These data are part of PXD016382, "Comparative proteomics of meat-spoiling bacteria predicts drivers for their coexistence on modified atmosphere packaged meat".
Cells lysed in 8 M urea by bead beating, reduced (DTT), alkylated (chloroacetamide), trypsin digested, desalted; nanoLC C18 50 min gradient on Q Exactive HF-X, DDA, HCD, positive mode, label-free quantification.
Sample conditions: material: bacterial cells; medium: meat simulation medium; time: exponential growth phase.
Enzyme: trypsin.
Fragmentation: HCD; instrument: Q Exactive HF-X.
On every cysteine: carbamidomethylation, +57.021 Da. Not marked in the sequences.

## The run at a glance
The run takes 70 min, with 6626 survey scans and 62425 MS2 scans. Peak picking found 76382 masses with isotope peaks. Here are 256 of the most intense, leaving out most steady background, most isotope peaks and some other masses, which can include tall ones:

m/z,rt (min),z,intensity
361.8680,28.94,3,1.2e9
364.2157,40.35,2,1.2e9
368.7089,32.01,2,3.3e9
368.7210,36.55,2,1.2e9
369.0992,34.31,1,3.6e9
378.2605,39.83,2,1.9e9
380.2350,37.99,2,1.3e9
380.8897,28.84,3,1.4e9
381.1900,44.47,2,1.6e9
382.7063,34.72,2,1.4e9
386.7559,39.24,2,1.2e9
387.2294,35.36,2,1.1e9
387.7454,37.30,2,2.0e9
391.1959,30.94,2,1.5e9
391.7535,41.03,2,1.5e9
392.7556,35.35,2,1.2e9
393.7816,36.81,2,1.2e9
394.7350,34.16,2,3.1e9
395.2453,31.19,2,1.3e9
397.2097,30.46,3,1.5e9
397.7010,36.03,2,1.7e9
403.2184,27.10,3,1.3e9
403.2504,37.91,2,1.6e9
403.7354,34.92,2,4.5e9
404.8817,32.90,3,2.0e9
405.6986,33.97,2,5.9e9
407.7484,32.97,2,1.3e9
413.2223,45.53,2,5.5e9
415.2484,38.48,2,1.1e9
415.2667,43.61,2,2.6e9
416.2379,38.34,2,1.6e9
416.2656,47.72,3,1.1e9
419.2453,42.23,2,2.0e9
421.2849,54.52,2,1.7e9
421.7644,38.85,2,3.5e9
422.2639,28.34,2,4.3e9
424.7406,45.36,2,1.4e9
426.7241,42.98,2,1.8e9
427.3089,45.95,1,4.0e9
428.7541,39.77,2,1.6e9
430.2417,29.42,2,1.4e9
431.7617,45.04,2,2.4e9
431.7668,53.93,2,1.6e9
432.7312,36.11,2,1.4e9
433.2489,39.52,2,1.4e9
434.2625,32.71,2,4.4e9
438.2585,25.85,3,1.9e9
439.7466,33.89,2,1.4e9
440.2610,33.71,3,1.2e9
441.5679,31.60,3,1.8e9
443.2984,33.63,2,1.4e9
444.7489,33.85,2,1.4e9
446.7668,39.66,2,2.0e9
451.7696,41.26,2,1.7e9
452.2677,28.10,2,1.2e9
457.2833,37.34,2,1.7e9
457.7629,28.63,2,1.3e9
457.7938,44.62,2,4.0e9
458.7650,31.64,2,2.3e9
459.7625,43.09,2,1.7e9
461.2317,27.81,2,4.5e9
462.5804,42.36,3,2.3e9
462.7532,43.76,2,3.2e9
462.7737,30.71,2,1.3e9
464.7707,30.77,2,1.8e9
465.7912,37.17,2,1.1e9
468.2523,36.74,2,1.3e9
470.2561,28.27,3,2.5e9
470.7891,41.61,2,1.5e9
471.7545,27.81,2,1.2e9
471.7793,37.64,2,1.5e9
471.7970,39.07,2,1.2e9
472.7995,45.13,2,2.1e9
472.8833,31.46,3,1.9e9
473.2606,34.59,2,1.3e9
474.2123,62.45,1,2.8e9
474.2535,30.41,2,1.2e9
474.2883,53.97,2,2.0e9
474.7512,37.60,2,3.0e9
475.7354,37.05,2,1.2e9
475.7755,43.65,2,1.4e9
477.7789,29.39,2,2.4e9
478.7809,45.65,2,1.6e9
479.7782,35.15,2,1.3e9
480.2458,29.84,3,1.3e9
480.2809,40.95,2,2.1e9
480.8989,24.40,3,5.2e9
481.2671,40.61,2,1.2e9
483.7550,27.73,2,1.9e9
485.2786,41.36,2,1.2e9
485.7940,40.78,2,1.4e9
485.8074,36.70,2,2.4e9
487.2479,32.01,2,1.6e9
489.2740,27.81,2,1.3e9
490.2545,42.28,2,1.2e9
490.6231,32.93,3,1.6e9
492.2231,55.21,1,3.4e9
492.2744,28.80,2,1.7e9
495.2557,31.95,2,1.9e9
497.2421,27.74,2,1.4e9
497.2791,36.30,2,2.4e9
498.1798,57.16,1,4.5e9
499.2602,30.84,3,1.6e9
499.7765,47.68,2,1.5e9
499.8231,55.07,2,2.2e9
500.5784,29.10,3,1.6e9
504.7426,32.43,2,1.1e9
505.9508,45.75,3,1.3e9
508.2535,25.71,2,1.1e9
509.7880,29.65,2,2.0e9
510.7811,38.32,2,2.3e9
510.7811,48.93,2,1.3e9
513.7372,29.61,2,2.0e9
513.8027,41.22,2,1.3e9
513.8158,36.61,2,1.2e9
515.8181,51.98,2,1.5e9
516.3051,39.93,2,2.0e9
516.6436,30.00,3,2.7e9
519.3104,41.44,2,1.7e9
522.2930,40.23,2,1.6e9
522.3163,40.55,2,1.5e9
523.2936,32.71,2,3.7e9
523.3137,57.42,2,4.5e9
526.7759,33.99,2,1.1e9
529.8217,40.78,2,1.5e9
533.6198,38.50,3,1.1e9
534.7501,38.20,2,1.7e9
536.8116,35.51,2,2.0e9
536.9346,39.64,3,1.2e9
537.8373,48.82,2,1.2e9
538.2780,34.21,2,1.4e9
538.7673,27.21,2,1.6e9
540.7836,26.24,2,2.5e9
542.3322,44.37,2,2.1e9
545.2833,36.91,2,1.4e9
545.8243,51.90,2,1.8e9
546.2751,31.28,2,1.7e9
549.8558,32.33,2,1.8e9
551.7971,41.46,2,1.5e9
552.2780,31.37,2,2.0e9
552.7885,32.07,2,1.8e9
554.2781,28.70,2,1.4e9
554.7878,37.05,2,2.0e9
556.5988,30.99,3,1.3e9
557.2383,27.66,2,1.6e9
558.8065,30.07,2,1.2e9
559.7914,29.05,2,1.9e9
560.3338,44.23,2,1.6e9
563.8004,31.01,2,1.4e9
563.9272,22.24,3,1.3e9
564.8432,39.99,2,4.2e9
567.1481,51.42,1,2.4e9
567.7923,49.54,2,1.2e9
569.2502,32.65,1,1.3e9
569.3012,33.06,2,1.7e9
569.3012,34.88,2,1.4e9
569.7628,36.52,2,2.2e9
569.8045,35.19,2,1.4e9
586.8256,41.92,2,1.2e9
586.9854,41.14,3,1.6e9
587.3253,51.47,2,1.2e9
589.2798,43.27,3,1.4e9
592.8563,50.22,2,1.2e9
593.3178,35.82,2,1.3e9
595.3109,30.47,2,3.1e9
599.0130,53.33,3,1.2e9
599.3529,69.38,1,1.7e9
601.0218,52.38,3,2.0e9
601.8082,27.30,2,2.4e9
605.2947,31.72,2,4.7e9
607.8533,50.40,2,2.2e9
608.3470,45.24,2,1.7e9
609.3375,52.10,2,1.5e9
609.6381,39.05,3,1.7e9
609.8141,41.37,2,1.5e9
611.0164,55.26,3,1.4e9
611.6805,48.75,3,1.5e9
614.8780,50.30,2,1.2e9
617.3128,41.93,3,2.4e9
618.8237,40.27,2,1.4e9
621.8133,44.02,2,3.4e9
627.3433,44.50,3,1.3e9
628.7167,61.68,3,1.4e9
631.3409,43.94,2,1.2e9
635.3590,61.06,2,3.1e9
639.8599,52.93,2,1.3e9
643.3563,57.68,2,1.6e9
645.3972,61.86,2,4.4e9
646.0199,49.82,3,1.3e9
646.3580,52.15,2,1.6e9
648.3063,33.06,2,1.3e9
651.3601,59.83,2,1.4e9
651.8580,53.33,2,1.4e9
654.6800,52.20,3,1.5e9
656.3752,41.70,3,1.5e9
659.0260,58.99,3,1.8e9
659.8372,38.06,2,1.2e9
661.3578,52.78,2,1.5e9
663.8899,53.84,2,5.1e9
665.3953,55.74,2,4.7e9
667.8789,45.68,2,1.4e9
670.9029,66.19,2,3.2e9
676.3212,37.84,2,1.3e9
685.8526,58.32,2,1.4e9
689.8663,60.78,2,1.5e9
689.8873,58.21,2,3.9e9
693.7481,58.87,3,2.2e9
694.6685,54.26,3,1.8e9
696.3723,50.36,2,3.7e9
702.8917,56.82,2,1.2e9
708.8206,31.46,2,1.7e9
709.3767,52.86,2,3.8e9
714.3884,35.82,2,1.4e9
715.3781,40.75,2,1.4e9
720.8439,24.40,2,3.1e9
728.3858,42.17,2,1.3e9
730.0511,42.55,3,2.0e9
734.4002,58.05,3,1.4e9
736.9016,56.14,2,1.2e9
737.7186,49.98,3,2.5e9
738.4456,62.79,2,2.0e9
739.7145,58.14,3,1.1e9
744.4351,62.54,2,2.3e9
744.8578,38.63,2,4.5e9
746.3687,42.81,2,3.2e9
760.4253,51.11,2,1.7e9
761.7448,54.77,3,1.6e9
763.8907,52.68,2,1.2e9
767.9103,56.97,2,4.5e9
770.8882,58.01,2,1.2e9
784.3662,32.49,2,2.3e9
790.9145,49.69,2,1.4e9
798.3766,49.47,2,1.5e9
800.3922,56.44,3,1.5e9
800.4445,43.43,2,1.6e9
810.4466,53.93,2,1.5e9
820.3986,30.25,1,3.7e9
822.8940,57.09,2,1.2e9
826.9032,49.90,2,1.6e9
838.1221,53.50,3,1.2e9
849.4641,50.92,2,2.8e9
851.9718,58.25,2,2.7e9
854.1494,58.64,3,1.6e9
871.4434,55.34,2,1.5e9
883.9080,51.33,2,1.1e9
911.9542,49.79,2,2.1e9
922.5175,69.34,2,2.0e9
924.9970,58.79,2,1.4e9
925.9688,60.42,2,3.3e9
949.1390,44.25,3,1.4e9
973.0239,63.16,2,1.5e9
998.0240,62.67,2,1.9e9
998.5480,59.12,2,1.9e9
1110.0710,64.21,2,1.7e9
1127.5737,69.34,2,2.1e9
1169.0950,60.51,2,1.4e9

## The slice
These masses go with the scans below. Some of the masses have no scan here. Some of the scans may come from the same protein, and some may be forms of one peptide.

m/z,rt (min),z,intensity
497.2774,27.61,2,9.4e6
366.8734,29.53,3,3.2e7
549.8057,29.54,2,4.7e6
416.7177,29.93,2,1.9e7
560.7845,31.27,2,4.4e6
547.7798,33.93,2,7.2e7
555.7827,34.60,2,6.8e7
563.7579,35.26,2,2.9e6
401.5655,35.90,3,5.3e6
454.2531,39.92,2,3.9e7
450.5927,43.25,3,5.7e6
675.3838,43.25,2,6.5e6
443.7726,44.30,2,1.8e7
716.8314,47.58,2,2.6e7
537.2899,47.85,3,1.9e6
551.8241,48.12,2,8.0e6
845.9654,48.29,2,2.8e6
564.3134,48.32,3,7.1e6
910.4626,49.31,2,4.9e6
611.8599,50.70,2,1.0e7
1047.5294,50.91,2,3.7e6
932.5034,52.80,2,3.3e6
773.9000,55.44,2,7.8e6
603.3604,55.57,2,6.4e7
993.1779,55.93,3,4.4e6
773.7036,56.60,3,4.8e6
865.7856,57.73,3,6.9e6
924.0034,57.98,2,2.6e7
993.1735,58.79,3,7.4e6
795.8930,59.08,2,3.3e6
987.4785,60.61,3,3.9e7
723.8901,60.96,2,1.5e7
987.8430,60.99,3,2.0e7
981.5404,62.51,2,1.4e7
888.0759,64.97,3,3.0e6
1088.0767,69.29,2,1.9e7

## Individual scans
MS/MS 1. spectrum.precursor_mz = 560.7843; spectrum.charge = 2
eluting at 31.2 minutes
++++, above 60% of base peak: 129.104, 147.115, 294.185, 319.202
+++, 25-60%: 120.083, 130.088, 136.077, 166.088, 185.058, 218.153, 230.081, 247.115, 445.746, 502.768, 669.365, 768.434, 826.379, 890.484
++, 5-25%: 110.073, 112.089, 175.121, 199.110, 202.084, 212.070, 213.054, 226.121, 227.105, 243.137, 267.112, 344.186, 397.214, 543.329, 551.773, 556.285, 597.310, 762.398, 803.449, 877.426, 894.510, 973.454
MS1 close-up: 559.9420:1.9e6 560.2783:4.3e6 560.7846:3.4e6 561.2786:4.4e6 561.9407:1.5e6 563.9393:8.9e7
Rank 1: DKDVTHFMK [90%]
Source protein: RNA polymerase factor sigma-54 (rpoN, A0AAW9K617)
Fragment annotation:
  147.115 y1+
  762.398 y6+
  877.426 y7+
  130.088 y1-NH3+
  226.121 b2-H2O+
  227.105 b2-NH3+
  826.379 b7-NH3+
  551.773 precursor-H2O++
  110.073 imm H
  120.083 imm F

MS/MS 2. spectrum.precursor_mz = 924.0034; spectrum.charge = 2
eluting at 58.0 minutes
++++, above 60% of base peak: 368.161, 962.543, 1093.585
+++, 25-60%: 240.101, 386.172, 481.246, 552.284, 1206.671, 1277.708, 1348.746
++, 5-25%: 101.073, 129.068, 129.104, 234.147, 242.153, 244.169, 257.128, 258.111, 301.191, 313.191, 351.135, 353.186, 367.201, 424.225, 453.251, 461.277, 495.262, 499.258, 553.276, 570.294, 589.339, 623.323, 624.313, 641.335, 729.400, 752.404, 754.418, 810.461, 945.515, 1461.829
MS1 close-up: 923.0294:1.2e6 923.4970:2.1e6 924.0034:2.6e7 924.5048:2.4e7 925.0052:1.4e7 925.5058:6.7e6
Rank 1: EQQLAAIMPLYQNLSK [99%]
Source protein: Nitroreductase family protein (RAK27_07095, A0AAW9K3Z7)
Fragment annotation:
  234.147 y2+
  461.277 y4+
  589.339 y5+
  752.404 y6+
  962.543 y8+
  1093.585 y9+
  1206.671 y10+
  1277.708 y11+
  1348.746 y12+
  1461.829 y13+
  258.111 b2+
  386.172 b3+
  499.258 b4+
  570.294 b5+
  641.335 b6+
  754.418 b7+
  129.104 y1-H2O+
  945.515 y8-NH3+
  240.101 b2-H2O+
  368.161 b3-H2O+
  481.246 b4-H2O+
  552.284 b5-H2O+
  623.323 b6-H2O+
  242.153 int(QL)
  257.128 int(QQ)
  313.191 int(QLA)
  729.400 int(PLYQNL)
  101.073 imm Q

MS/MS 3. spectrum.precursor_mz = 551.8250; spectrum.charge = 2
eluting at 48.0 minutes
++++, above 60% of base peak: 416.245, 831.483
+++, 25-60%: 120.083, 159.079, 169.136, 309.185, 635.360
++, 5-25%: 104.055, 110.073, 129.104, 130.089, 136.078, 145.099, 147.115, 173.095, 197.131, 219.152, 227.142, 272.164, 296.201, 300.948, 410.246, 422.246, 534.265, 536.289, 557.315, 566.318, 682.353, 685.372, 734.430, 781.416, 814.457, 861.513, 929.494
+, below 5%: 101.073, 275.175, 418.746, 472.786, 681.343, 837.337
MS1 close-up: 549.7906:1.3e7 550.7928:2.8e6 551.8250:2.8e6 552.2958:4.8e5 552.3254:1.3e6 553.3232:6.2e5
Rank 1: TGLPVVNFQK [99%]
Source protein: RNA polymerase factor sigma-54 (rpoN, A0AAW9K617)
Fragment annotation:
  147.115 y1+
  275.175 y2+
  422.246 y3+
  536.289 y4+
  635.360 y5+
  734.430 y6+
  831.483 y7+
  416.245 y7++
  472.786 y8++
  159.079 b2+
  272.164 b3+
  129.104 y1-H2O+
  130.089 y1-NH3+
  814.457 y7-NH3+
  169.136 int(PV-CO)
  197.131 int(PV)
  296.201 int(PVV)
  410.246 int(PVVN)
  557.315 int(PVVNF)
  685.372 int(PVVNFQ)
  101.073 imm Q
  120.083 imm F

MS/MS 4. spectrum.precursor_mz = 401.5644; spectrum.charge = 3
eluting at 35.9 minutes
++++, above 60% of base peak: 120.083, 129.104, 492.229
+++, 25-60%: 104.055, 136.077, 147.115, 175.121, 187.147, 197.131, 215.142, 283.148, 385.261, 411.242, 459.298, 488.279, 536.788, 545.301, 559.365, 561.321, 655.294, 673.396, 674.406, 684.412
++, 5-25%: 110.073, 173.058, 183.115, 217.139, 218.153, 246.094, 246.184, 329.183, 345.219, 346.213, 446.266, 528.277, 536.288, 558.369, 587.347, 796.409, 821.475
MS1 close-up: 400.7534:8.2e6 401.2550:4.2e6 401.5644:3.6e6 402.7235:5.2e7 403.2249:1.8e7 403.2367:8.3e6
Rank 1: INGPHGEIPIR [99%]
Source protein: Alpha/beta hydrolase (RAK27_10105, A0AAW9JUR9)
Fragment annotation:
  175.121 y1+
  385.261 y3+
  684.412 y6+
  821.475 y7+
  411.242 y7++
  488.279 y9++
  545.301 y10++
  536.788 y10-NH3++
  110.073 imm H

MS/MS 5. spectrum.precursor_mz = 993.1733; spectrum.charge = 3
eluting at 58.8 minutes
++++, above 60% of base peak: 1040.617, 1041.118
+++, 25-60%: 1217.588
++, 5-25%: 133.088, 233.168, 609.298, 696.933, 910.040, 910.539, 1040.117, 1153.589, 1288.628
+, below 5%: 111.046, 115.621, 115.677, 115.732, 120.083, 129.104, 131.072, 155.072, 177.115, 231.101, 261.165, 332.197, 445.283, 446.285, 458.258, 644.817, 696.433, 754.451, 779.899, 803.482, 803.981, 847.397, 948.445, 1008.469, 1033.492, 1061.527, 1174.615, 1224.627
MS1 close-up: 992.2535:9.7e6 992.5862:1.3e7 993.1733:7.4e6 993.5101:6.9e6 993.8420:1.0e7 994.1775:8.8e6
Rank 1: ISKEEMTEILTEATLAPSSVNM[Oxidation]QPWR [90%]
Source protein: Nitroreductase family protein (RAK27_07095, A0AAW9K3Z7)
Fragment annotation:
  847.397 y6+
  1033.492 y8+
  1217.588 y10+
  609.298 y10++
  1288.628 y11+
  644.817 y11++
  948.445 b8+
  1061.527 b9+
  1174.615 b10+
  1153.589 y10-CH4SO+
  1224.627 y11-CH4SO+
  779.899 b14-H2O++

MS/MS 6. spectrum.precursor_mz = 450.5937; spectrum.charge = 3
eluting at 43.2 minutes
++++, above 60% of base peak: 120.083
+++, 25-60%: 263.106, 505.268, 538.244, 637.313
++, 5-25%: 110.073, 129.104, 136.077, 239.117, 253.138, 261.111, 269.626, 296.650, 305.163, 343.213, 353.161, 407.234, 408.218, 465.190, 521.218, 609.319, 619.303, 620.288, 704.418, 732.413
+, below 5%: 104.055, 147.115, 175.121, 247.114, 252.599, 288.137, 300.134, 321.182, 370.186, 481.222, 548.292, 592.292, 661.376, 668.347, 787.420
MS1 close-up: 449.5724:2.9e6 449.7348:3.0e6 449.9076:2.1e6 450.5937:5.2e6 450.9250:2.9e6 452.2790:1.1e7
Rank 1: YRDILAIPSSSK [99%]
Source protein: RNA polymerase factor sigma-54 (rpoN, A0AAW9K617)
Fragment annotation:
  147.115 y1+
  321.182 y3+
  408.218 y4+
  505.268 y5+
  253.138 y5++
  548.292 b4+
  661.376 b5+
  732.413 b6+
  129.104 y1-H2O+
  704.418 a6+
  136.077 imm Y

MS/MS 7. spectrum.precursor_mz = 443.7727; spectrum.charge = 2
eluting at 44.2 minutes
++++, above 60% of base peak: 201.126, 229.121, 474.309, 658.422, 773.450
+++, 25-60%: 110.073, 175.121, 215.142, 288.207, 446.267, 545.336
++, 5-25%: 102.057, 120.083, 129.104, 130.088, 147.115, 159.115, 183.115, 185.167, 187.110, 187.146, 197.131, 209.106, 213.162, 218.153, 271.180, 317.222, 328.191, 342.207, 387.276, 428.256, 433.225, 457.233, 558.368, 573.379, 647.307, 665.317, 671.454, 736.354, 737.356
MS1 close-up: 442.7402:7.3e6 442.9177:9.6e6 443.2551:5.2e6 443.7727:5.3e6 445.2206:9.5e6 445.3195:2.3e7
Rank 1: IDLVEVAK [99%]
Source protein: RNA polymerase factor sigma-54 (rpoN, A0AAW9K617)
Fragment annotation:
  147.115 y1+
  218.153 y2+
  317.222 y3+
  446.267 y4+
  545.336 y5+
  658.422 y6+
  773.450 y7+
  229.121 b2+
  342.207 b3+
  129.104 y1-H2O+
  130.088 y1-NH3+
  428.256 y4-H2O+
  201.126 a2+
  185.167 int(LV-CO)
  213.162 int(LV)
  328.191 int(DLV)
  457.233 int(DLVE)
  102.057 imm E

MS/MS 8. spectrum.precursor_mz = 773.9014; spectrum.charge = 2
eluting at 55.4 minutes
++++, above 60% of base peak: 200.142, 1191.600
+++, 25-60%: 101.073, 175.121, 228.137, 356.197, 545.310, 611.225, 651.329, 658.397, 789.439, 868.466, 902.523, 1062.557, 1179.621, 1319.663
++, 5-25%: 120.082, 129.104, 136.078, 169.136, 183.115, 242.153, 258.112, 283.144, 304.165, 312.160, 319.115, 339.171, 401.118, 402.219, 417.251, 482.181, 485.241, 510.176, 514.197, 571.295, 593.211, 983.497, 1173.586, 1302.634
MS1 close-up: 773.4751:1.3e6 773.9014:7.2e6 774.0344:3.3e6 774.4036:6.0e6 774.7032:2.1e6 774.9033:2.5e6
Rank 1: NLQECLMLQIER [99%]
Source protein: RNA polymerase factor sigma-54 (rpoN, A0AAW9K617)
Fragment annotation:
  175.121 y1+
  304.165 y2+
  417.251 y3+
  545.310 y4+
  658.397 y5+
  789.439 y6+
  902.523 y7+
  1062.557 y8+
  1191.600 y9+
  1319.663 y10+
  228.137 b2+
  356.197 b3+
  485.241 b4+
  1173.586 y9-H2O+
  1302.634 y10-NH3+
  651.329 y10-H2O++
  339.171 b3-NH3+
  200.142 a2+
  242.153 int(LQ)
  258.112 int(QE)
  101.073 imm Q

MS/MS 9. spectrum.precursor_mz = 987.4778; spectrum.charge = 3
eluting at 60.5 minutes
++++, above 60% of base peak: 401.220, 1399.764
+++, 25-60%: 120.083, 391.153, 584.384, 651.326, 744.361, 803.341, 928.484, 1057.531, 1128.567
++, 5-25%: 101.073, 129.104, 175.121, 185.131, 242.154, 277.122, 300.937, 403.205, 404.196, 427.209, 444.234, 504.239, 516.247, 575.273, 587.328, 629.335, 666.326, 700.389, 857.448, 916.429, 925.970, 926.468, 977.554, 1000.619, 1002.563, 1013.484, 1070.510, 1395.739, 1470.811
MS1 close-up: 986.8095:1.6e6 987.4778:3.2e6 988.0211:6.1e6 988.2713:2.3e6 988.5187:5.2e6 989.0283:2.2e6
Rank 1: THGYETNPIGGFEADQLAEALDLDPER picked at isotope +2 [95%]; or THGYETNPIGGFEADQ[Deamidated]LAEALDLDPER picked at isotope +1 [5%]
Either deamidation, or the instrument picked a heavier isotope.
Source protein: Nitroreductase family protein (RAK27_07095, A0AAW9K3Z7)
Fragment annotation for the first candidate:
  175.121 y1+
  401.220 y3+
  516.247 y4+
  629.335 y5+
  744.361 y6+
  857.448 y7+
  928.484 y8+
  1057.531 y9+
  1128.567 y10+
  803.341 b7+
  1013.484 b9+
  1070.510 b10+
  185.131 int(LA)
  242.154 int(QL)
  277.122 int(FE)
  101.073 imm Q
  120.083 imm F

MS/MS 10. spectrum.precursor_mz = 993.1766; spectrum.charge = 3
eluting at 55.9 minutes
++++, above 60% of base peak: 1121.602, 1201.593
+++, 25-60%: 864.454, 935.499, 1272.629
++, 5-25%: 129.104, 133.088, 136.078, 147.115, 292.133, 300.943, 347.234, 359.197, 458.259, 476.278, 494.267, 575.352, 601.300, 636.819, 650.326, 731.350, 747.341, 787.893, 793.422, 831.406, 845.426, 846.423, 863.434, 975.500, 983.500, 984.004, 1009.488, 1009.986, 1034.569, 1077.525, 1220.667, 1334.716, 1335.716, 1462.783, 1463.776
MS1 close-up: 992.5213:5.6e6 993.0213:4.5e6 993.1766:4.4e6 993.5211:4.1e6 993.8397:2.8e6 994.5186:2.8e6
Rank 1: ISKEEM[Oxidation]TEILTEATLAPSSVNMQPWR [60%]; or something unlisted [40%]
Source protein: Nitroreductase family protein (RAK27_07095, A0AAW9K3Z7), if the peptide is right
Fragment annotation:
  831.406 y6+
  1201.593 y10+
  601.300 y10++
  1272.629 y11+
  636.819 y11++
  1077.525 b9+
  787.893 b14-H2O++
Likely also present: ISGTYQNVSVAASMVESIK, 2+, precursor 992.52. Ions: y1+ 147.115, y3+ 347.234, b4+ 359.197, y4+ 476.278, b6+ 650.326, y7+ 793.422, b8+ 863.434, y8+ 864.454, y9+ 935.499, y10+ 1034.569, y11+ 1121.602, y12+ 1220.667, y13+ 1334.716, y14+ 1462.783

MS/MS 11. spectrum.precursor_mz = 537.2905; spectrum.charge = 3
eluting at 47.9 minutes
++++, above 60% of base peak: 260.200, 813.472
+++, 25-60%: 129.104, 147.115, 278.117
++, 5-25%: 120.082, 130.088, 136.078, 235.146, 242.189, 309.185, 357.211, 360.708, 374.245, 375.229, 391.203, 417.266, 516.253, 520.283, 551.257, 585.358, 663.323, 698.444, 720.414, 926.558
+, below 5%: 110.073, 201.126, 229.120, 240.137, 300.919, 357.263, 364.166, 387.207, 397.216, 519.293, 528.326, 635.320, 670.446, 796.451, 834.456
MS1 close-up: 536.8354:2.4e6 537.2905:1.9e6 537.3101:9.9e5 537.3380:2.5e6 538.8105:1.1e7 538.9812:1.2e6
Rank 1: [Gln->pyro-Glu]-QKEFFINPEHPIK [70%]; or [Gln->pyro-Glu]-QKEFFLNPEHPIK [30%]
The sequence fits with Ile and with Leu.
Source protein: RNA polymerase factor sigma-54 (rpoN, A0AAW9K617)
Fragment annotation for the first candidate:
  147.115 y1+
  260.200 y2+
  720.414 y6+
  360.708 y6++
  834.456 y7+
  240.137 b2+
  516.253 b4+
  663.323 b5+
  129.104 y1-H2O+
  130.088 y1-NH3+
  242.189 y2-H2O+
  364.166 int(PEH)
  110.073 imm H
  120.082 imm F
Likely also present: RIFPAIDIK, 2+, precursor 536.84. Ions: y3+ 375.229, b3+ 417.266, b5+ 585.358, b6+ 698.444, b7+ 813.472, b8+ 926.558

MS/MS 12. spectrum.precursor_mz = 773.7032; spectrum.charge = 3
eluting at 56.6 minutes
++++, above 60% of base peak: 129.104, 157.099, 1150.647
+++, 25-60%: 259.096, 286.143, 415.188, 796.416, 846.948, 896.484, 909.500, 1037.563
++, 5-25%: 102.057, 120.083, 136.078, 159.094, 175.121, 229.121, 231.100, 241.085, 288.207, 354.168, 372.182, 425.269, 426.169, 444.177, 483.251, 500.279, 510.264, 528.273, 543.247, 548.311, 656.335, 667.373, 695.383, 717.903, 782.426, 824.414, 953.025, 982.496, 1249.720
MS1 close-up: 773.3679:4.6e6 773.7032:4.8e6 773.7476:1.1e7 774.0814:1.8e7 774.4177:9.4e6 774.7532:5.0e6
Rank 1: none found

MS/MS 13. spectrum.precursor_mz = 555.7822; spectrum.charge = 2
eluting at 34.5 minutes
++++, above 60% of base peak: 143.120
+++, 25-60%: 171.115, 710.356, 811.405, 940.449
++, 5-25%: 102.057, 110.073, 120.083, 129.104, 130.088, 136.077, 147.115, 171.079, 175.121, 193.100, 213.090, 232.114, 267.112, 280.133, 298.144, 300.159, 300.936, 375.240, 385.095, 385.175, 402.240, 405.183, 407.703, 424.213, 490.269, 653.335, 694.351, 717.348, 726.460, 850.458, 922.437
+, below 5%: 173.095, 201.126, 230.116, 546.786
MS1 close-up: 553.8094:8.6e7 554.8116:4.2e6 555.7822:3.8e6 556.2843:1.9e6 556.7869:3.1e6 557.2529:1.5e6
Rank 1: AVETGYDSIR [99%]
Source protein: Nitroreductase family protein (RAK27_07095, A0AAW9K3Z7)
Fragment annotation:
  175.121 y1+
  375.240 y3+
  490.269 y4+
  653.335 y5+
  710.356 y6+
  811.405 y7+
  940.449 y8+
  171.115 b2+
  300.159 b3+
  922.437 y8-H2O+
  143.120 a2+
  201.126 int(SI)
  102.057 imm E
  136.077 imm Y

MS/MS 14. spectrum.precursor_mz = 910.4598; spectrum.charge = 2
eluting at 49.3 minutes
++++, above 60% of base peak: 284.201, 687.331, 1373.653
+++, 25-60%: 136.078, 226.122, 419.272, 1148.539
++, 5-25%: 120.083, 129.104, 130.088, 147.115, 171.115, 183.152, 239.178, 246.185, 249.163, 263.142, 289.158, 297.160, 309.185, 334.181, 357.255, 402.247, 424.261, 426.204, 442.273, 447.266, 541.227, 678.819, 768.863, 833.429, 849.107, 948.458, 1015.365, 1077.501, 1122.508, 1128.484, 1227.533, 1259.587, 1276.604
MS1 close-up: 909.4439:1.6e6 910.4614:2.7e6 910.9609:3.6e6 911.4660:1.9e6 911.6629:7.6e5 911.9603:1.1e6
Rank 1: IGLYPQAEDCANEIVK [99%]
Source protein: Alpha/beta hydrolase (RAK27_10105, A0AAW9JUR9)
Fragment annotation:
  147.115 y1+
  246.185 y2+
  833.429 y7+
  948.458 y8+
  1077.501 y9+
  1148.539 y10+
  1276.604 y11+
  1373.653 y12+
  687.331 y12++
  768.863 y13++
  171.115 b2+
  284.201 b3+
  447.266 b4+
  129.104 y1-H2O+
  130.088 y1-NH3+
  678.819 y12-NH3++
  419.272 a4+
  226.122 int(PQ)
  297.160 int(PQA)
  334.181 int(GLY)
  426.204 int(PQAE)
  136.078 imm Y

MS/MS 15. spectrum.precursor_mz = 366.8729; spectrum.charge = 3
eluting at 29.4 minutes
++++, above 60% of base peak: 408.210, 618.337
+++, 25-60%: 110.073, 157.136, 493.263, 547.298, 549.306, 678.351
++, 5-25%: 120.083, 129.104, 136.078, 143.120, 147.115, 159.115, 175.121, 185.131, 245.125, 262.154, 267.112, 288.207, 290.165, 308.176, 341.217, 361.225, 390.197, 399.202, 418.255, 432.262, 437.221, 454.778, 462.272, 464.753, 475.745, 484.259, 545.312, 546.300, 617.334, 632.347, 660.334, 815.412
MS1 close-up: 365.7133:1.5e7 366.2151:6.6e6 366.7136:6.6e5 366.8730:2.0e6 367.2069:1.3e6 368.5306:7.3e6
Rank 1: LGIHESTVSR [99%]
Source protein: RNA polymerase factor sigma-54 (rpoN, A0AAW9K617)
Fragment annotation:
  175.121 y1+
  262.154 y2+
  361.225 y3+
  462.272 y4+
  549.306 y5+
  678.351 y6+
  815.412 y7+
  408.210 y7++
  464.753 y8++
  493.263 y9++
  245.125 y2-NH3+
  660.334 y6-H2O+
  399.202 y7-H2O++
  484.259 y9-H2O++
  143.120 a2+
  267.112 int(HE)
  308.176 int(GIH)
  437.221 int(GIHE)
  110.073 imm H

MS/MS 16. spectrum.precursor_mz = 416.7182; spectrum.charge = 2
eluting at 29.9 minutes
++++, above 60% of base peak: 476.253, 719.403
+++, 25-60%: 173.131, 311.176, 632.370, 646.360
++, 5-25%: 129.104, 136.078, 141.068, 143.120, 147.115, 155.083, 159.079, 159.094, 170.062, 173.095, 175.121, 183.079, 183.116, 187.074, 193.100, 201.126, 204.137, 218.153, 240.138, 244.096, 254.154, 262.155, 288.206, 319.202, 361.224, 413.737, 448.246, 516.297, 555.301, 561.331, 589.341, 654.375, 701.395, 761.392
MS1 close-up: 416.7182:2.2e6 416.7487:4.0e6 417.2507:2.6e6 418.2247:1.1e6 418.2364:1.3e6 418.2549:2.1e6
Rank 1: ADGIDVSR [99%]
Source protein: RNA polymerase factor sigma-54 (rpoN, A0AAW9K617)
Fragment annotation:
  175.121 y1+
  262.155 y2+
  361.224 y3+
  476.253 y4+
  589.341 y5+
  646.360 y6+
  761.392 y7+
  187.074 b2+
  244.096 b3+
  159.079 a2+
Likely also present: ISAIETAK, 2+, precursor 416.75. Ions: y1+ 147.115, b2+ 201.126, y2+ 218.153, y3+ 319.202, y4+ 448.246, y5+ 561.331, y6+ 632.370, y7+ 719.403

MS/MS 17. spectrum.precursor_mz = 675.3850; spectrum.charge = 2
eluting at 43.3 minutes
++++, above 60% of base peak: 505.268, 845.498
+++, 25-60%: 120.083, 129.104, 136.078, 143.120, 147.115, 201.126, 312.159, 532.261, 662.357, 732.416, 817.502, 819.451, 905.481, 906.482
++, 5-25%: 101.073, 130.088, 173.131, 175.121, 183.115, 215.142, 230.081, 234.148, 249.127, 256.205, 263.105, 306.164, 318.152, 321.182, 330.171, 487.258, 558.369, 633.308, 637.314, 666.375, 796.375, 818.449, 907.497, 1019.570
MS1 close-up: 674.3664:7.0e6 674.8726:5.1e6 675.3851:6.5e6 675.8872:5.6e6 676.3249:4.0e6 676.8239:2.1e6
The same neutral mass as scan 6, in a different charge state and at about the same time. The peaks in common include scan 6's b6+, y1+, y3+ and y5+.
Rank 1: YRDILAIPSSSK [90%]
Source protein: RNA polymerase factor sigma-54 (rpoN, A0AAW9K617)
Fragment annotation:
  147.115 y1+
  234.148 y2+
  321.182 y3+
  505.268 y5+
  732.416 b6+
  845.498 b7+
  129.104 y1-H2O+
  130.088 y1-NH3+
  487.258 y5-H2O+
  817.502 a7+
  666.375 precursor-H2O++
  136.078 imm Y
Likely also present: ISELSGVSADTIR, 2+, precursor 674.37. Ions: y1+ 175.121, b2+ 201.126, b3+ 330.171, y6+ 662.357, y8+ 818.449, y9+ 905.481

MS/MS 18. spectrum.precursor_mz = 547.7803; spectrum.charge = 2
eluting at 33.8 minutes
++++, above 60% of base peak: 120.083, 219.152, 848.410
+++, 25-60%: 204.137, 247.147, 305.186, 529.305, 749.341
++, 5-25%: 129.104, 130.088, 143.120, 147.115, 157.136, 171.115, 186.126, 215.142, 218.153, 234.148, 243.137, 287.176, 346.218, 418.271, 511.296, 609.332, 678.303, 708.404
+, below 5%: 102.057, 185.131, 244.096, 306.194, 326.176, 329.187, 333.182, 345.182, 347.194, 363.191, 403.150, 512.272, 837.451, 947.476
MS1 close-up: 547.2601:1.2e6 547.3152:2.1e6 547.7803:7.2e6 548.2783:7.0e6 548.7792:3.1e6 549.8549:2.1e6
Rank 1: FVVAESDEAK [99%]
Source protein: Nitroreductase family protein (RAK27_07095, A0AAW9K3Z7)
Fragment annotation:
  147.115 y1+
  218.153 y2+
  347.194 y3+
  678.303 y6+
  749.341 y7+
  848.410 y8+
  947.476 y9+
  247.147 b2+
  346.218 b3+
  129.104 y1-H2O+
  130.088 y1-NH3+
  329.187 y3-H2O+
  219.152 a2+
  143.120 int(VA-CO)
  171.115 int(VA)
  403.150 int(AESD)
  102.057 imm E
  120.083 imm F

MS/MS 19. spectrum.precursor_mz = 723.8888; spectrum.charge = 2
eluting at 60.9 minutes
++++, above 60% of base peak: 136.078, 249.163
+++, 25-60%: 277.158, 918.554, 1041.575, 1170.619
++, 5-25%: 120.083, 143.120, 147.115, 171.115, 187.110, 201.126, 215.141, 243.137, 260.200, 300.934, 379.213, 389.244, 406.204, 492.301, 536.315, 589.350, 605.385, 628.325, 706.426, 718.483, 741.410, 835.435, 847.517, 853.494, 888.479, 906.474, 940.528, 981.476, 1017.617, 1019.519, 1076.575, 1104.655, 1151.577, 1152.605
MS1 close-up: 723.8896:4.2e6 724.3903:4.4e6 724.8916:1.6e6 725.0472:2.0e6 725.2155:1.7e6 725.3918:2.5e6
Rank 1: YLETSFGIFELK [99%]
Source protein: RNA polymerase factor sigma-54 (rpoN, A0AAW9K617)
Fragment annotation:
  147.115 y1+
  260.200 y2+
  389.244 y3+
  536.315 y4+
  706.426 y6+
  853.494 y7+
  940.528 y8+
  1041.575 y9+
  1170.619 y10+
  277.158 b2+
  406.204 b3+
  1152.605 y10-H2O+
  249.163 a2+
  215.141 int(LE-CO)
  243.137 int(LE)
  120.083 imm F
  136.078 imm Y
Likely also present: IGGNSVAEIIIFGR, 2+, precursor 723.42. Ions: b2+ 171.115, y3+ 379.213, y4+ 492.301, y5+ 605.385, y7+ 847.517, y8+ 918.554, y9+ 1017.617, y10+ 1104.655

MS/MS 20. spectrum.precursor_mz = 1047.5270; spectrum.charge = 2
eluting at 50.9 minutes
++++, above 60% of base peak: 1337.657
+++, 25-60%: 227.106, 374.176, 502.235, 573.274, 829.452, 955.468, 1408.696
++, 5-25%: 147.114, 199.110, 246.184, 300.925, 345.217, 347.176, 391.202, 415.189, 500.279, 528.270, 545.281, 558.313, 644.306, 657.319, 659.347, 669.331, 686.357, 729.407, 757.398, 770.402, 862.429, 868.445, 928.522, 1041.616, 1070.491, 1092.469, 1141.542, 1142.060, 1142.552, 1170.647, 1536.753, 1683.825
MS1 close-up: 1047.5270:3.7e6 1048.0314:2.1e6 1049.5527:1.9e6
Rank 1: LAPEFQAPVASDECYAVVK [99%]
Source protein: Alpha/beta hydrolase (RAK27_10105, A0AAW9JUR9)
Fragment annotation:
  147.114 y1+
  246.184 y2+
  1070.491 y9+
  1141.542 y10+
  1337.657 y12+
  669.331 y12++
  1408.696 y13+
  1536.753 y14+
  1683.825 y15+
  955.468 y17++
  686.357 b6+
  757.398 b7+
  199.110 int(PE-CO)
  227.106 int(PE)
  347.176 int(FQA)
  374.176 int(PEF)
  502.235 int(PEFQ)
  573.274 int(PEFQA)
  1142.552 y10+ isotope

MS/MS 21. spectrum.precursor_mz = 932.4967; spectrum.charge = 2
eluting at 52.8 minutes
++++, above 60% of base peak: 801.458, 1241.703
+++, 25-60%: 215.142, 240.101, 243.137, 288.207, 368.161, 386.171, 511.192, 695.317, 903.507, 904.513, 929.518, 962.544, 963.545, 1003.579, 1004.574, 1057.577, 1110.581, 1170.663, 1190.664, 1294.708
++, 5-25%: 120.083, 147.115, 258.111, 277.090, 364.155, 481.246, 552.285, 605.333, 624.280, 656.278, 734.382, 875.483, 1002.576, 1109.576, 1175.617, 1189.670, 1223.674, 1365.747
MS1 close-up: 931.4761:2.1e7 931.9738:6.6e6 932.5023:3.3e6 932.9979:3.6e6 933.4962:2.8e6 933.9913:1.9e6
Rank 1: EQQLAAIM[Oxidation]PLYQNLSK picked at isotope +1 [75%]; or something unlisted [25%]
Source protein: Nitroreductase family protein (RAK27_07095, A0AAW9K3Z7), if the peptide is right
Fragment annotation:
  147.115 y1+
  962.544 y8+
  1109.576 y9+
  258.111 b2+
  386.171 b3+
  240.101 b2-H2O+
  368.161 b3-H2O+
  481.246 b4-H2O+
  552.285 b5-H2O+
  963.545 y8+ isotope
  1110.581 y9+ isotope

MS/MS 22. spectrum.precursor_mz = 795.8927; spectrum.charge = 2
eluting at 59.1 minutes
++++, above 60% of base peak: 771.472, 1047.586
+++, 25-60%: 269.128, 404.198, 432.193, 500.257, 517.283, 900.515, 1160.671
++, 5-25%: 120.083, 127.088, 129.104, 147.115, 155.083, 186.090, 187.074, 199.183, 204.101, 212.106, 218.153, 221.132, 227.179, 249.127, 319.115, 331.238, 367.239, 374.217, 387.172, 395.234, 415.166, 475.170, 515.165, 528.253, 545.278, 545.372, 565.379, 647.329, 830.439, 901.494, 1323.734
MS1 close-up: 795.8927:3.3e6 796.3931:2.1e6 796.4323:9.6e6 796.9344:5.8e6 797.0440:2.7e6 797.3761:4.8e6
Rank 1: unidentified

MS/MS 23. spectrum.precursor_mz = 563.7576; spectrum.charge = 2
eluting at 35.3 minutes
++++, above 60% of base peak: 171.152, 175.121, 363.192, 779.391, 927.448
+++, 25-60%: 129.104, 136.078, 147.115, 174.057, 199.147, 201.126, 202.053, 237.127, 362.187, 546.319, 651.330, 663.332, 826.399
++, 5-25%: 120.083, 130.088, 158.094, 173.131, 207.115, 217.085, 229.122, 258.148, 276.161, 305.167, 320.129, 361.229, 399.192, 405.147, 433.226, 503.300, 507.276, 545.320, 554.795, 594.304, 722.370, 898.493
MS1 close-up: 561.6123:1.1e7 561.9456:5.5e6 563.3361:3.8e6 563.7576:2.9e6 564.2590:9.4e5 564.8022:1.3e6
Rank 1: no confident match

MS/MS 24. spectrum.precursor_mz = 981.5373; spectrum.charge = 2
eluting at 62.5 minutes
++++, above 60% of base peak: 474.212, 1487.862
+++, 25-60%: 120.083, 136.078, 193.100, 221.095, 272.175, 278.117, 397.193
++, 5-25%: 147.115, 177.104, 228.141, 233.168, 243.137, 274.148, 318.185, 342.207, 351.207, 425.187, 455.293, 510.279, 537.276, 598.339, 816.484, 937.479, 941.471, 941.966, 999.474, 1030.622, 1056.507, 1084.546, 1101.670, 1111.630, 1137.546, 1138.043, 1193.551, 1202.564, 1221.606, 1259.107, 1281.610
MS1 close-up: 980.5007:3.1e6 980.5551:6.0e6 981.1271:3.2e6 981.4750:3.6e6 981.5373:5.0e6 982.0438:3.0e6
Rank 1: ELVLLLTENIDDNGYLK [90%]
Source protein: RNA polymerase factor sigma-54 (rpoN, A0AAW9K617)
Fragment annotation:
  147.115 y1+
  937.479 y8+
  1281.610 y11+
  243.137 b2+
  342.207 b3+
  455.293 b4+
  136.078 imm Y

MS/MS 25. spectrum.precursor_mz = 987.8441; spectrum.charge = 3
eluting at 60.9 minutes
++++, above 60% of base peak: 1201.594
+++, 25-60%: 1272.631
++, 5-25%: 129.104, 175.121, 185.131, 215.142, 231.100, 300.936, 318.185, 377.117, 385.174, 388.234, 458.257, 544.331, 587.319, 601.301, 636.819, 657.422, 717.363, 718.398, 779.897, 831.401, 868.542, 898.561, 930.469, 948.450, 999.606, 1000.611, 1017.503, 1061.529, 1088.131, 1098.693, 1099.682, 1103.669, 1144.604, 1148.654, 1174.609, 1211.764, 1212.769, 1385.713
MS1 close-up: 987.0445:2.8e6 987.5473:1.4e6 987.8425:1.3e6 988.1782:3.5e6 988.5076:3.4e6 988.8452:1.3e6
Against scan 5, the neutral mass is about 15.99 Da lighter. The peaks in common include that scan's b8+, b9+ and b10+. Moved by the same mass, divided by the ion's charge: that scan's y6+ to 831.401, y8+ to 1017.503, y10+ to 1201.594, y10++ to 601.301, y11+ to 1272.631.
Rank 1: ISKEEMTEILTEATLAPSSVNMQPWR [90%]
Source protein: Nitroreductase family protein (RAK27_07095, A0AAW9K3Z7)
Fragment annotation:
  175.121 y1+
  717.363 y5+
  831.401 y6+
  930.469 y7+
  1017.503 y8+
  1201.594 y10+
  601.301 y10++
  1272.631 y11+
  636.819 y11++
  1385.713 y12+
  587.319 b5+
  948.450 b8+
  1061.529 b9+
  1174.609 b10+
  779.897 b14-H2O++
  185.131 int(LA)
  215.142 int(LT)
  231.100 int(TE)

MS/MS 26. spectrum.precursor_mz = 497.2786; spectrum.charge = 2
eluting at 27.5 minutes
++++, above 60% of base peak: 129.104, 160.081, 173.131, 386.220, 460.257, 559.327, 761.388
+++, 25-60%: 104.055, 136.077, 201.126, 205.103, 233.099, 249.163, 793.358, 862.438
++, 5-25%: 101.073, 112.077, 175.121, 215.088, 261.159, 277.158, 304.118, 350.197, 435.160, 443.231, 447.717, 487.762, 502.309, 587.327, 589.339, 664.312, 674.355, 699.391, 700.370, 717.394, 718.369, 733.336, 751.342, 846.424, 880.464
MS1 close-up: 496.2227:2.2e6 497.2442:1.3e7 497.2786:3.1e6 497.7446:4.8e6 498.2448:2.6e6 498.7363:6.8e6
Rank 1: IYQSGAINK [99%]
Source protein: Alpha/beta hydrolase (RAK27_10105, A0AAW9JUR9)
Fragment annotation:
  261.159 y2+
  502.309 y5+
  589.339 y6+
  717.394 y7+
  880.464 y8+
  277.158 b2+
  129.104 y1-H2O+
  699.391 y7-H2O+
  700.370 y7-NH3+
  350.197 y7-H2O++
  249.163 a2+
  101.073 imm Q
  136.077 imm Y
Likely also present: MTSDVPSTR, 2+, precursor 497.24. Ions: y1+ 175.121, b2+ 233.099, b4+ 435.160, y4+ 460.257, y5+ 559.327, y6+ 674.355, y7+ 761.388, y8+ 862.438

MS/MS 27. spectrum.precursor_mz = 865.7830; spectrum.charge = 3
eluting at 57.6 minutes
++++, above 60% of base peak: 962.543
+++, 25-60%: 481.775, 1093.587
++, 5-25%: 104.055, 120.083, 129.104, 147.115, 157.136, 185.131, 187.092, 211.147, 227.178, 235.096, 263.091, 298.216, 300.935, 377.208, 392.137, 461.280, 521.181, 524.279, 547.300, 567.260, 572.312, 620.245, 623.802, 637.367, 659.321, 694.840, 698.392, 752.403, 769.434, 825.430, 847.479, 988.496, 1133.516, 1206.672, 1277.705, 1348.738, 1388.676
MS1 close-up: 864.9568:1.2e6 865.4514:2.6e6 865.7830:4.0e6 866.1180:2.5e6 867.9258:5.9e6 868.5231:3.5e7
Rank 1: MMEEVKEQQLAAIMPLYQNLSK picked at isotope +1 [99%]
Source protein: Nitroreductase family protein (RAK27_07095, A0AAW9K3Z7)
Fragment annotation:
  147.115 y1+
  461.280 y4+
  752.403 y6+
  962.543 y8+
  481.775 y8++
  1093.587 y9+
  547.300 y9++
  1206.672 y10+
  1277.705 y11+
  1348.738 y12+
  263.091 b2+
  392.137 b3+
  521.181 b4+
  620.245 b5+
  1133.516 b9+
  567.260 b9++
  623.802 b10++
  659.321 b11++
  1388.676 b12+
  694.840 b12++
  129.104 y1-H2O+
  572.312 y5-NH3+
  847.479 y7-H2O+
  235.096 a2+
  157.136 int(LA-CO)
  185.131 int(LA)
  211.147 int(PL)
  104.055 imm M

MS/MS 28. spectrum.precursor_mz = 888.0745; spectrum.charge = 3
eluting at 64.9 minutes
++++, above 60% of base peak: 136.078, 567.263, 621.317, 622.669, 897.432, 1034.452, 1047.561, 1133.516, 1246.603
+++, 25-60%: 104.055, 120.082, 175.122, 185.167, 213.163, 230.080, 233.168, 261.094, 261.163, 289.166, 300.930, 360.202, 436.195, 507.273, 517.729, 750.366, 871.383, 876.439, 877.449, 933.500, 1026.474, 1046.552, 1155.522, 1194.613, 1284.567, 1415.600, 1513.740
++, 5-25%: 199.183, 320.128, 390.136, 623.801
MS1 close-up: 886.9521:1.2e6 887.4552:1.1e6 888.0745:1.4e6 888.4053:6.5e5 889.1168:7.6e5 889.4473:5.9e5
Rank 1: DDRAPNMAYVIMEEEFENFANR picked at isotope +1 [99%]
Source protein: RNA polymerase factor sigma-54 (rpoN, A0AAW9K617)
Fragment annotation:
  175.122 y1+
  289.166 y2+
  360.202 y3+
  507.273 y4+
  621.317 y5+
  750.366 y6+
  897.432 y7+
  1026.474 y8+
  1155.522 y9+
  1284.567 y10+
  1415.600 y11+
  871.383 b8+
  436.195 b8++
  1034.452 b9+
  517.729 b9++
  1133.516 b10+
  567.263 b10++
  1246.603 b11+
  623.801 b11++
  185.167 int(VI-CO)
  213.163 int(VI)
  261.094 int(ME)
  390.136 int(MEE)
  104.055 imm M
  120.082 imm F
  136.078 imm Y

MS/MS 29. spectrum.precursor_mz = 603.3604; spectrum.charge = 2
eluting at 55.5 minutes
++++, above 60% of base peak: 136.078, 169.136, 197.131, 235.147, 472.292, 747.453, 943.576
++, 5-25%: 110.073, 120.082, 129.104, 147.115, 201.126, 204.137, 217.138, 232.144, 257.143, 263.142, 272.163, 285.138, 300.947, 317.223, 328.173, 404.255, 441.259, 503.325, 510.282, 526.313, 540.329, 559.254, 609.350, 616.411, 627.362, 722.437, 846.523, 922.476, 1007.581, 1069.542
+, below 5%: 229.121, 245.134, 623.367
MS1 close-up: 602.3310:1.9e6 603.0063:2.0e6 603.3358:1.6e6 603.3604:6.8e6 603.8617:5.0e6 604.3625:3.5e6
Rank 1: YVPVMIVSIGK [99%]
Source protein: Nitroreductase family protein (RAK27_07095, A0AAW9K3Z7)
Fragment annotation:
  147.115 y1+
  204.137 y2+
  317.223 y3+
  404.255 y4+
  503.325 y5+
  616.411 y6+
  747.453 y7+
  846.523 y8+
  943.576 y9+
  472.292 y9++
  263.142 b2+
  129.104 y1-H2O+
  245.134 b2-H2O+
  441.259 b4-H2O+
  235.147 a2+
  169.136 int(VP-CO)
  197.131 int(VP)
  201.126 int(SI)
  328.173 int(PVM)
  540.329 int(PVMIV)
  627.362 int(PVMIVS)
  136.078 imm Y

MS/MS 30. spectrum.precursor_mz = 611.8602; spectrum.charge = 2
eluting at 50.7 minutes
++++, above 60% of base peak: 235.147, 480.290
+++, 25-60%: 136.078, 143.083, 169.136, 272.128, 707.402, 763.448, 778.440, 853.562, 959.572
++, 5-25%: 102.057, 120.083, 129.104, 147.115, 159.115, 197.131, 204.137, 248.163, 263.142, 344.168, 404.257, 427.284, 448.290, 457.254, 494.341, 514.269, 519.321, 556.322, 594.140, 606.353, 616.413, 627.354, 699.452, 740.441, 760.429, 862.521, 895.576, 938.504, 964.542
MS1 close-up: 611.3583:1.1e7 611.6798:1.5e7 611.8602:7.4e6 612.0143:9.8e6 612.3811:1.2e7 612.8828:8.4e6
Rank 1: YVPVM[Oxidation]IVSIGK picked at isotope +1 [99%]
Source protein: Nitroreductase family protein (RAK27_07095, A0AAW9K3Z7)
Fragment annotation:
  147.115 y1+
  204.137 y2+
  404.257 y4+
  616.413 y6+
  763.448 y7+
  862.521 y8+
  959.572 y9+
  480.290 y9++
  263.142 b2+
  129.104 y1-H2O+
  699.452 y7-CH4SO+
  895.576 y9-CH4SO+
  448.290 y9-CH4SO++
  235.147 a2+
  169.136 int(VP-CO)
  197.131 int(VP)
  344.168 int(PVM[Oxidation])
  457.254 int(PVM[Oxidation]I)
  556.322 int(PVM[Oxidation]IV)
  136.078 imm Y

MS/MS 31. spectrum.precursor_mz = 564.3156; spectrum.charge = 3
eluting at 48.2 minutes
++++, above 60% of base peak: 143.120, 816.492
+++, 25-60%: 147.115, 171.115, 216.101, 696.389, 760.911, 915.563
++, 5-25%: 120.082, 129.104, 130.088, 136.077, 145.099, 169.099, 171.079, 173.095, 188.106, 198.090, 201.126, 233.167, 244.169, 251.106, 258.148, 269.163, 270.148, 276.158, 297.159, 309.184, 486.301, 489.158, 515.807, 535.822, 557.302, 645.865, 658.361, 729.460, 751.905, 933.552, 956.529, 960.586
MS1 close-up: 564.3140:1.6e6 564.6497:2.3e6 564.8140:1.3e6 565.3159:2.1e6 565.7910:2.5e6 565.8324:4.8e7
Rank 1: AVETGYDSIRLPIEK [99%]
Source protein: Nitroreductase family protein (RAK27_07095, A0AAW9K3Z7)
Fragment annotation:
  147.115 y1+
  276.158 y2+
  486.301 y4+
  535.822 y9++
  645.865 y11++
  696.389 y12++
  760.911 y13++
  171.115 b2+
  129.104 y1-H2O+
  130.088 y1-NH3+
  258.148 y2-H2O+
  751.905 y13-H2O++
  143.120 a2+
  201.126 int(SI)
  136.077 imm Y

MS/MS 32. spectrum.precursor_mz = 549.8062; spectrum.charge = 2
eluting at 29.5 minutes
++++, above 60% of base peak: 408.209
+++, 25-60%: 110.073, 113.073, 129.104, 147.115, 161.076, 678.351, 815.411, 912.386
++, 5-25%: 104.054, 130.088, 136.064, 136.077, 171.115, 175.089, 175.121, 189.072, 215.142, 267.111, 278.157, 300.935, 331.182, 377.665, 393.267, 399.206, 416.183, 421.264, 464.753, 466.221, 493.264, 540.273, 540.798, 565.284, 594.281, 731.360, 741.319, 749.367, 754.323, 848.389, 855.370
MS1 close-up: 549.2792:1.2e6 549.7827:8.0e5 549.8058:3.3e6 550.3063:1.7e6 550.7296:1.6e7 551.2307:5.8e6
The same neutral mass as scan 15, at another charge and at about the same time. Shared peaks include that scan's y1+, y6+, y7+, y7++, y8++ and y9++.
Rank 1: LGIHESTVSR [99%]
Source protein: RNA polymerase factor sigma-54 (rpoN, A0AAW9K617)
Fragment annotation:
  175.121 y1+
  678.351 y6+
  815.411 y7+
  408.209 y7++
  464.753 y8++
  493.264 y9++
  171.115 b2+
  421.264 b4+
  399.206 y7-H2O++
  393.267 a4+
  540.798 precursor-H2O++
  267.111 int(HE)
  110.073 imm H

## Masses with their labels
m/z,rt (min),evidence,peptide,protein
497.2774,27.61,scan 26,IYQSGAINK,Alpha/beta hydrolase (A0AAW9JUR9)
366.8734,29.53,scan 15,LGIHESTVSR,rpoN
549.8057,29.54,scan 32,LGIHESTVSR,rpoN
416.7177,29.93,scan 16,ADGIDVSR,rpoN
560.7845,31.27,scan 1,DKDVTHFMK,rpoN
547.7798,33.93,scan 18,FVVAESDEAK,Nitroreductase family protein (A0AAW9K3Z7)
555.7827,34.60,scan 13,AVETGYDSIR,Nitroreductase family protein (A0AAW9K3Z7)
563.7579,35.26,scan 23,not assigned,-
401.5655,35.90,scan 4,INGPHGEIPIR,Alpha/beta hydrolase (A0AAW9JUR9)
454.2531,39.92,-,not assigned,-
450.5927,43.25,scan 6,YRDILAIPSSSK,rpoN
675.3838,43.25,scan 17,YRDILAIPSSSK,rpoN
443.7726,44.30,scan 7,IDLVEVAK,rpoN
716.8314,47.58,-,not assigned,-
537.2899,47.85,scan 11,[Gln->pyro-Glu]-QKEFFINPEHPIK (I or L uncertain),rpoN
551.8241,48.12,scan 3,TGLPVVNFQK,rpoN
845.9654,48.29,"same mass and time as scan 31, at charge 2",AVETGYDSIRLPIEK,Nitroreductase family protein (A0AAW9K3Z7)
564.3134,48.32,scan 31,AVETGYDSIRLPIEK,Nitroreductase family protein (A0AAW9K3Z7)
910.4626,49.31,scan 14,IGLYPQAEDCANEIVK,Alpha/beta hydrolase (A0AAW9JUR9)
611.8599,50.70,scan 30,YVPVM[Oxidation]IVSIGK picked at isotope +1,Nitroreductase family protein (A0AAW9K3Z7)
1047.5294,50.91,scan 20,LAPEFQAPVASDECYAVVK,Alpha/beta hydrolase (A0AAW9JUR9)
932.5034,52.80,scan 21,EQQLAAIM[Oxidation]PLYQNLSK picked at isotope +1 (uncertain),"Nitroreductase family protein (A0AAW9K3Z7), if the peptide is right"
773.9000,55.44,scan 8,NLQECLMLQIER,rpoN
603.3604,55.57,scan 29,YVPVMIVSIGK,Nitroreductase family protein (A0AAW9K3Z7)
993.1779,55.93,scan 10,ISKEEM[Oxidation]TEILTEATLAPSSVNMQPWR (uncertain),"Nitroreductase family protein (A0AAW9K3Z7), if the peptide is right"
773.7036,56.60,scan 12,not assigned,-
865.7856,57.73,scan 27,MMEEVKEQQLAAIMPLYQNLSK picked at isotope +1,Nitroreductase family protein (A0AAW9K3Z7)
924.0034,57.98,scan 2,EQQLAAIMPLYQNLSK,Nitroreductase family protein (A0AAW9K3Z7)
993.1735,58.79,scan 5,ISKEEMTEILTEATLAPSSVNM[Oxidation]QPWR,Nitroreductase family protein (A0AAW9K3Z7)
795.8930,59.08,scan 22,not assigned,-
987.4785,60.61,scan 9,THGYETNPIGGFEADQLAEALDLDPER picked at isotope +2,Nitroreductase family protein (A0AAW9K3Z7)
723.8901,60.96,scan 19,YLETSFGIFELK,rpoN
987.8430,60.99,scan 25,ISKEEMTEILTEATLAPSSVNMQPWR,Nitroreductase family protein (A0AAW9K3Z7)
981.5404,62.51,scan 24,ELVLLLTENIDDNGYLK,rpoN
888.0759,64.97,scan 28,DDRAPNMAYVIMEEEFENFANR picked at isotope +1,rpoN
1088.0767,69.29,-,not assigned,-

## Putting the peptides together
- Scans 1, 3, 6, 7, 8, 11, 15, 16, 17, 19, 24, 28 and 32: 11 peptides of RNA polymerase factor sigma-54 (rpoN, A0AAW9K617). These scans cover residues 114-138, 166-199, 261-270, 281-289, 320-332, 343-352, 358-369, 422-429 and 435-446 of its 451 residues.
- Scans 2, 5, 9, 13, 18, 25, 27, 29, 30 and 31: 8 peptides of Nitroreductase family protein (RAK27_07095, A0AAW9K3Z7). These scans cover residues 26-61, 107-128 and 152-204 of its 209 residues. Scans 10 and 21 may belong here too.
- Scans 4, 14, 20 and 26: 4 peptides of Alpha/beta hydrolase (RAK27_10105, A0AAW9JUR9). These scans cover residues 102-121, 164-182 and 351-366 of its 373 residues.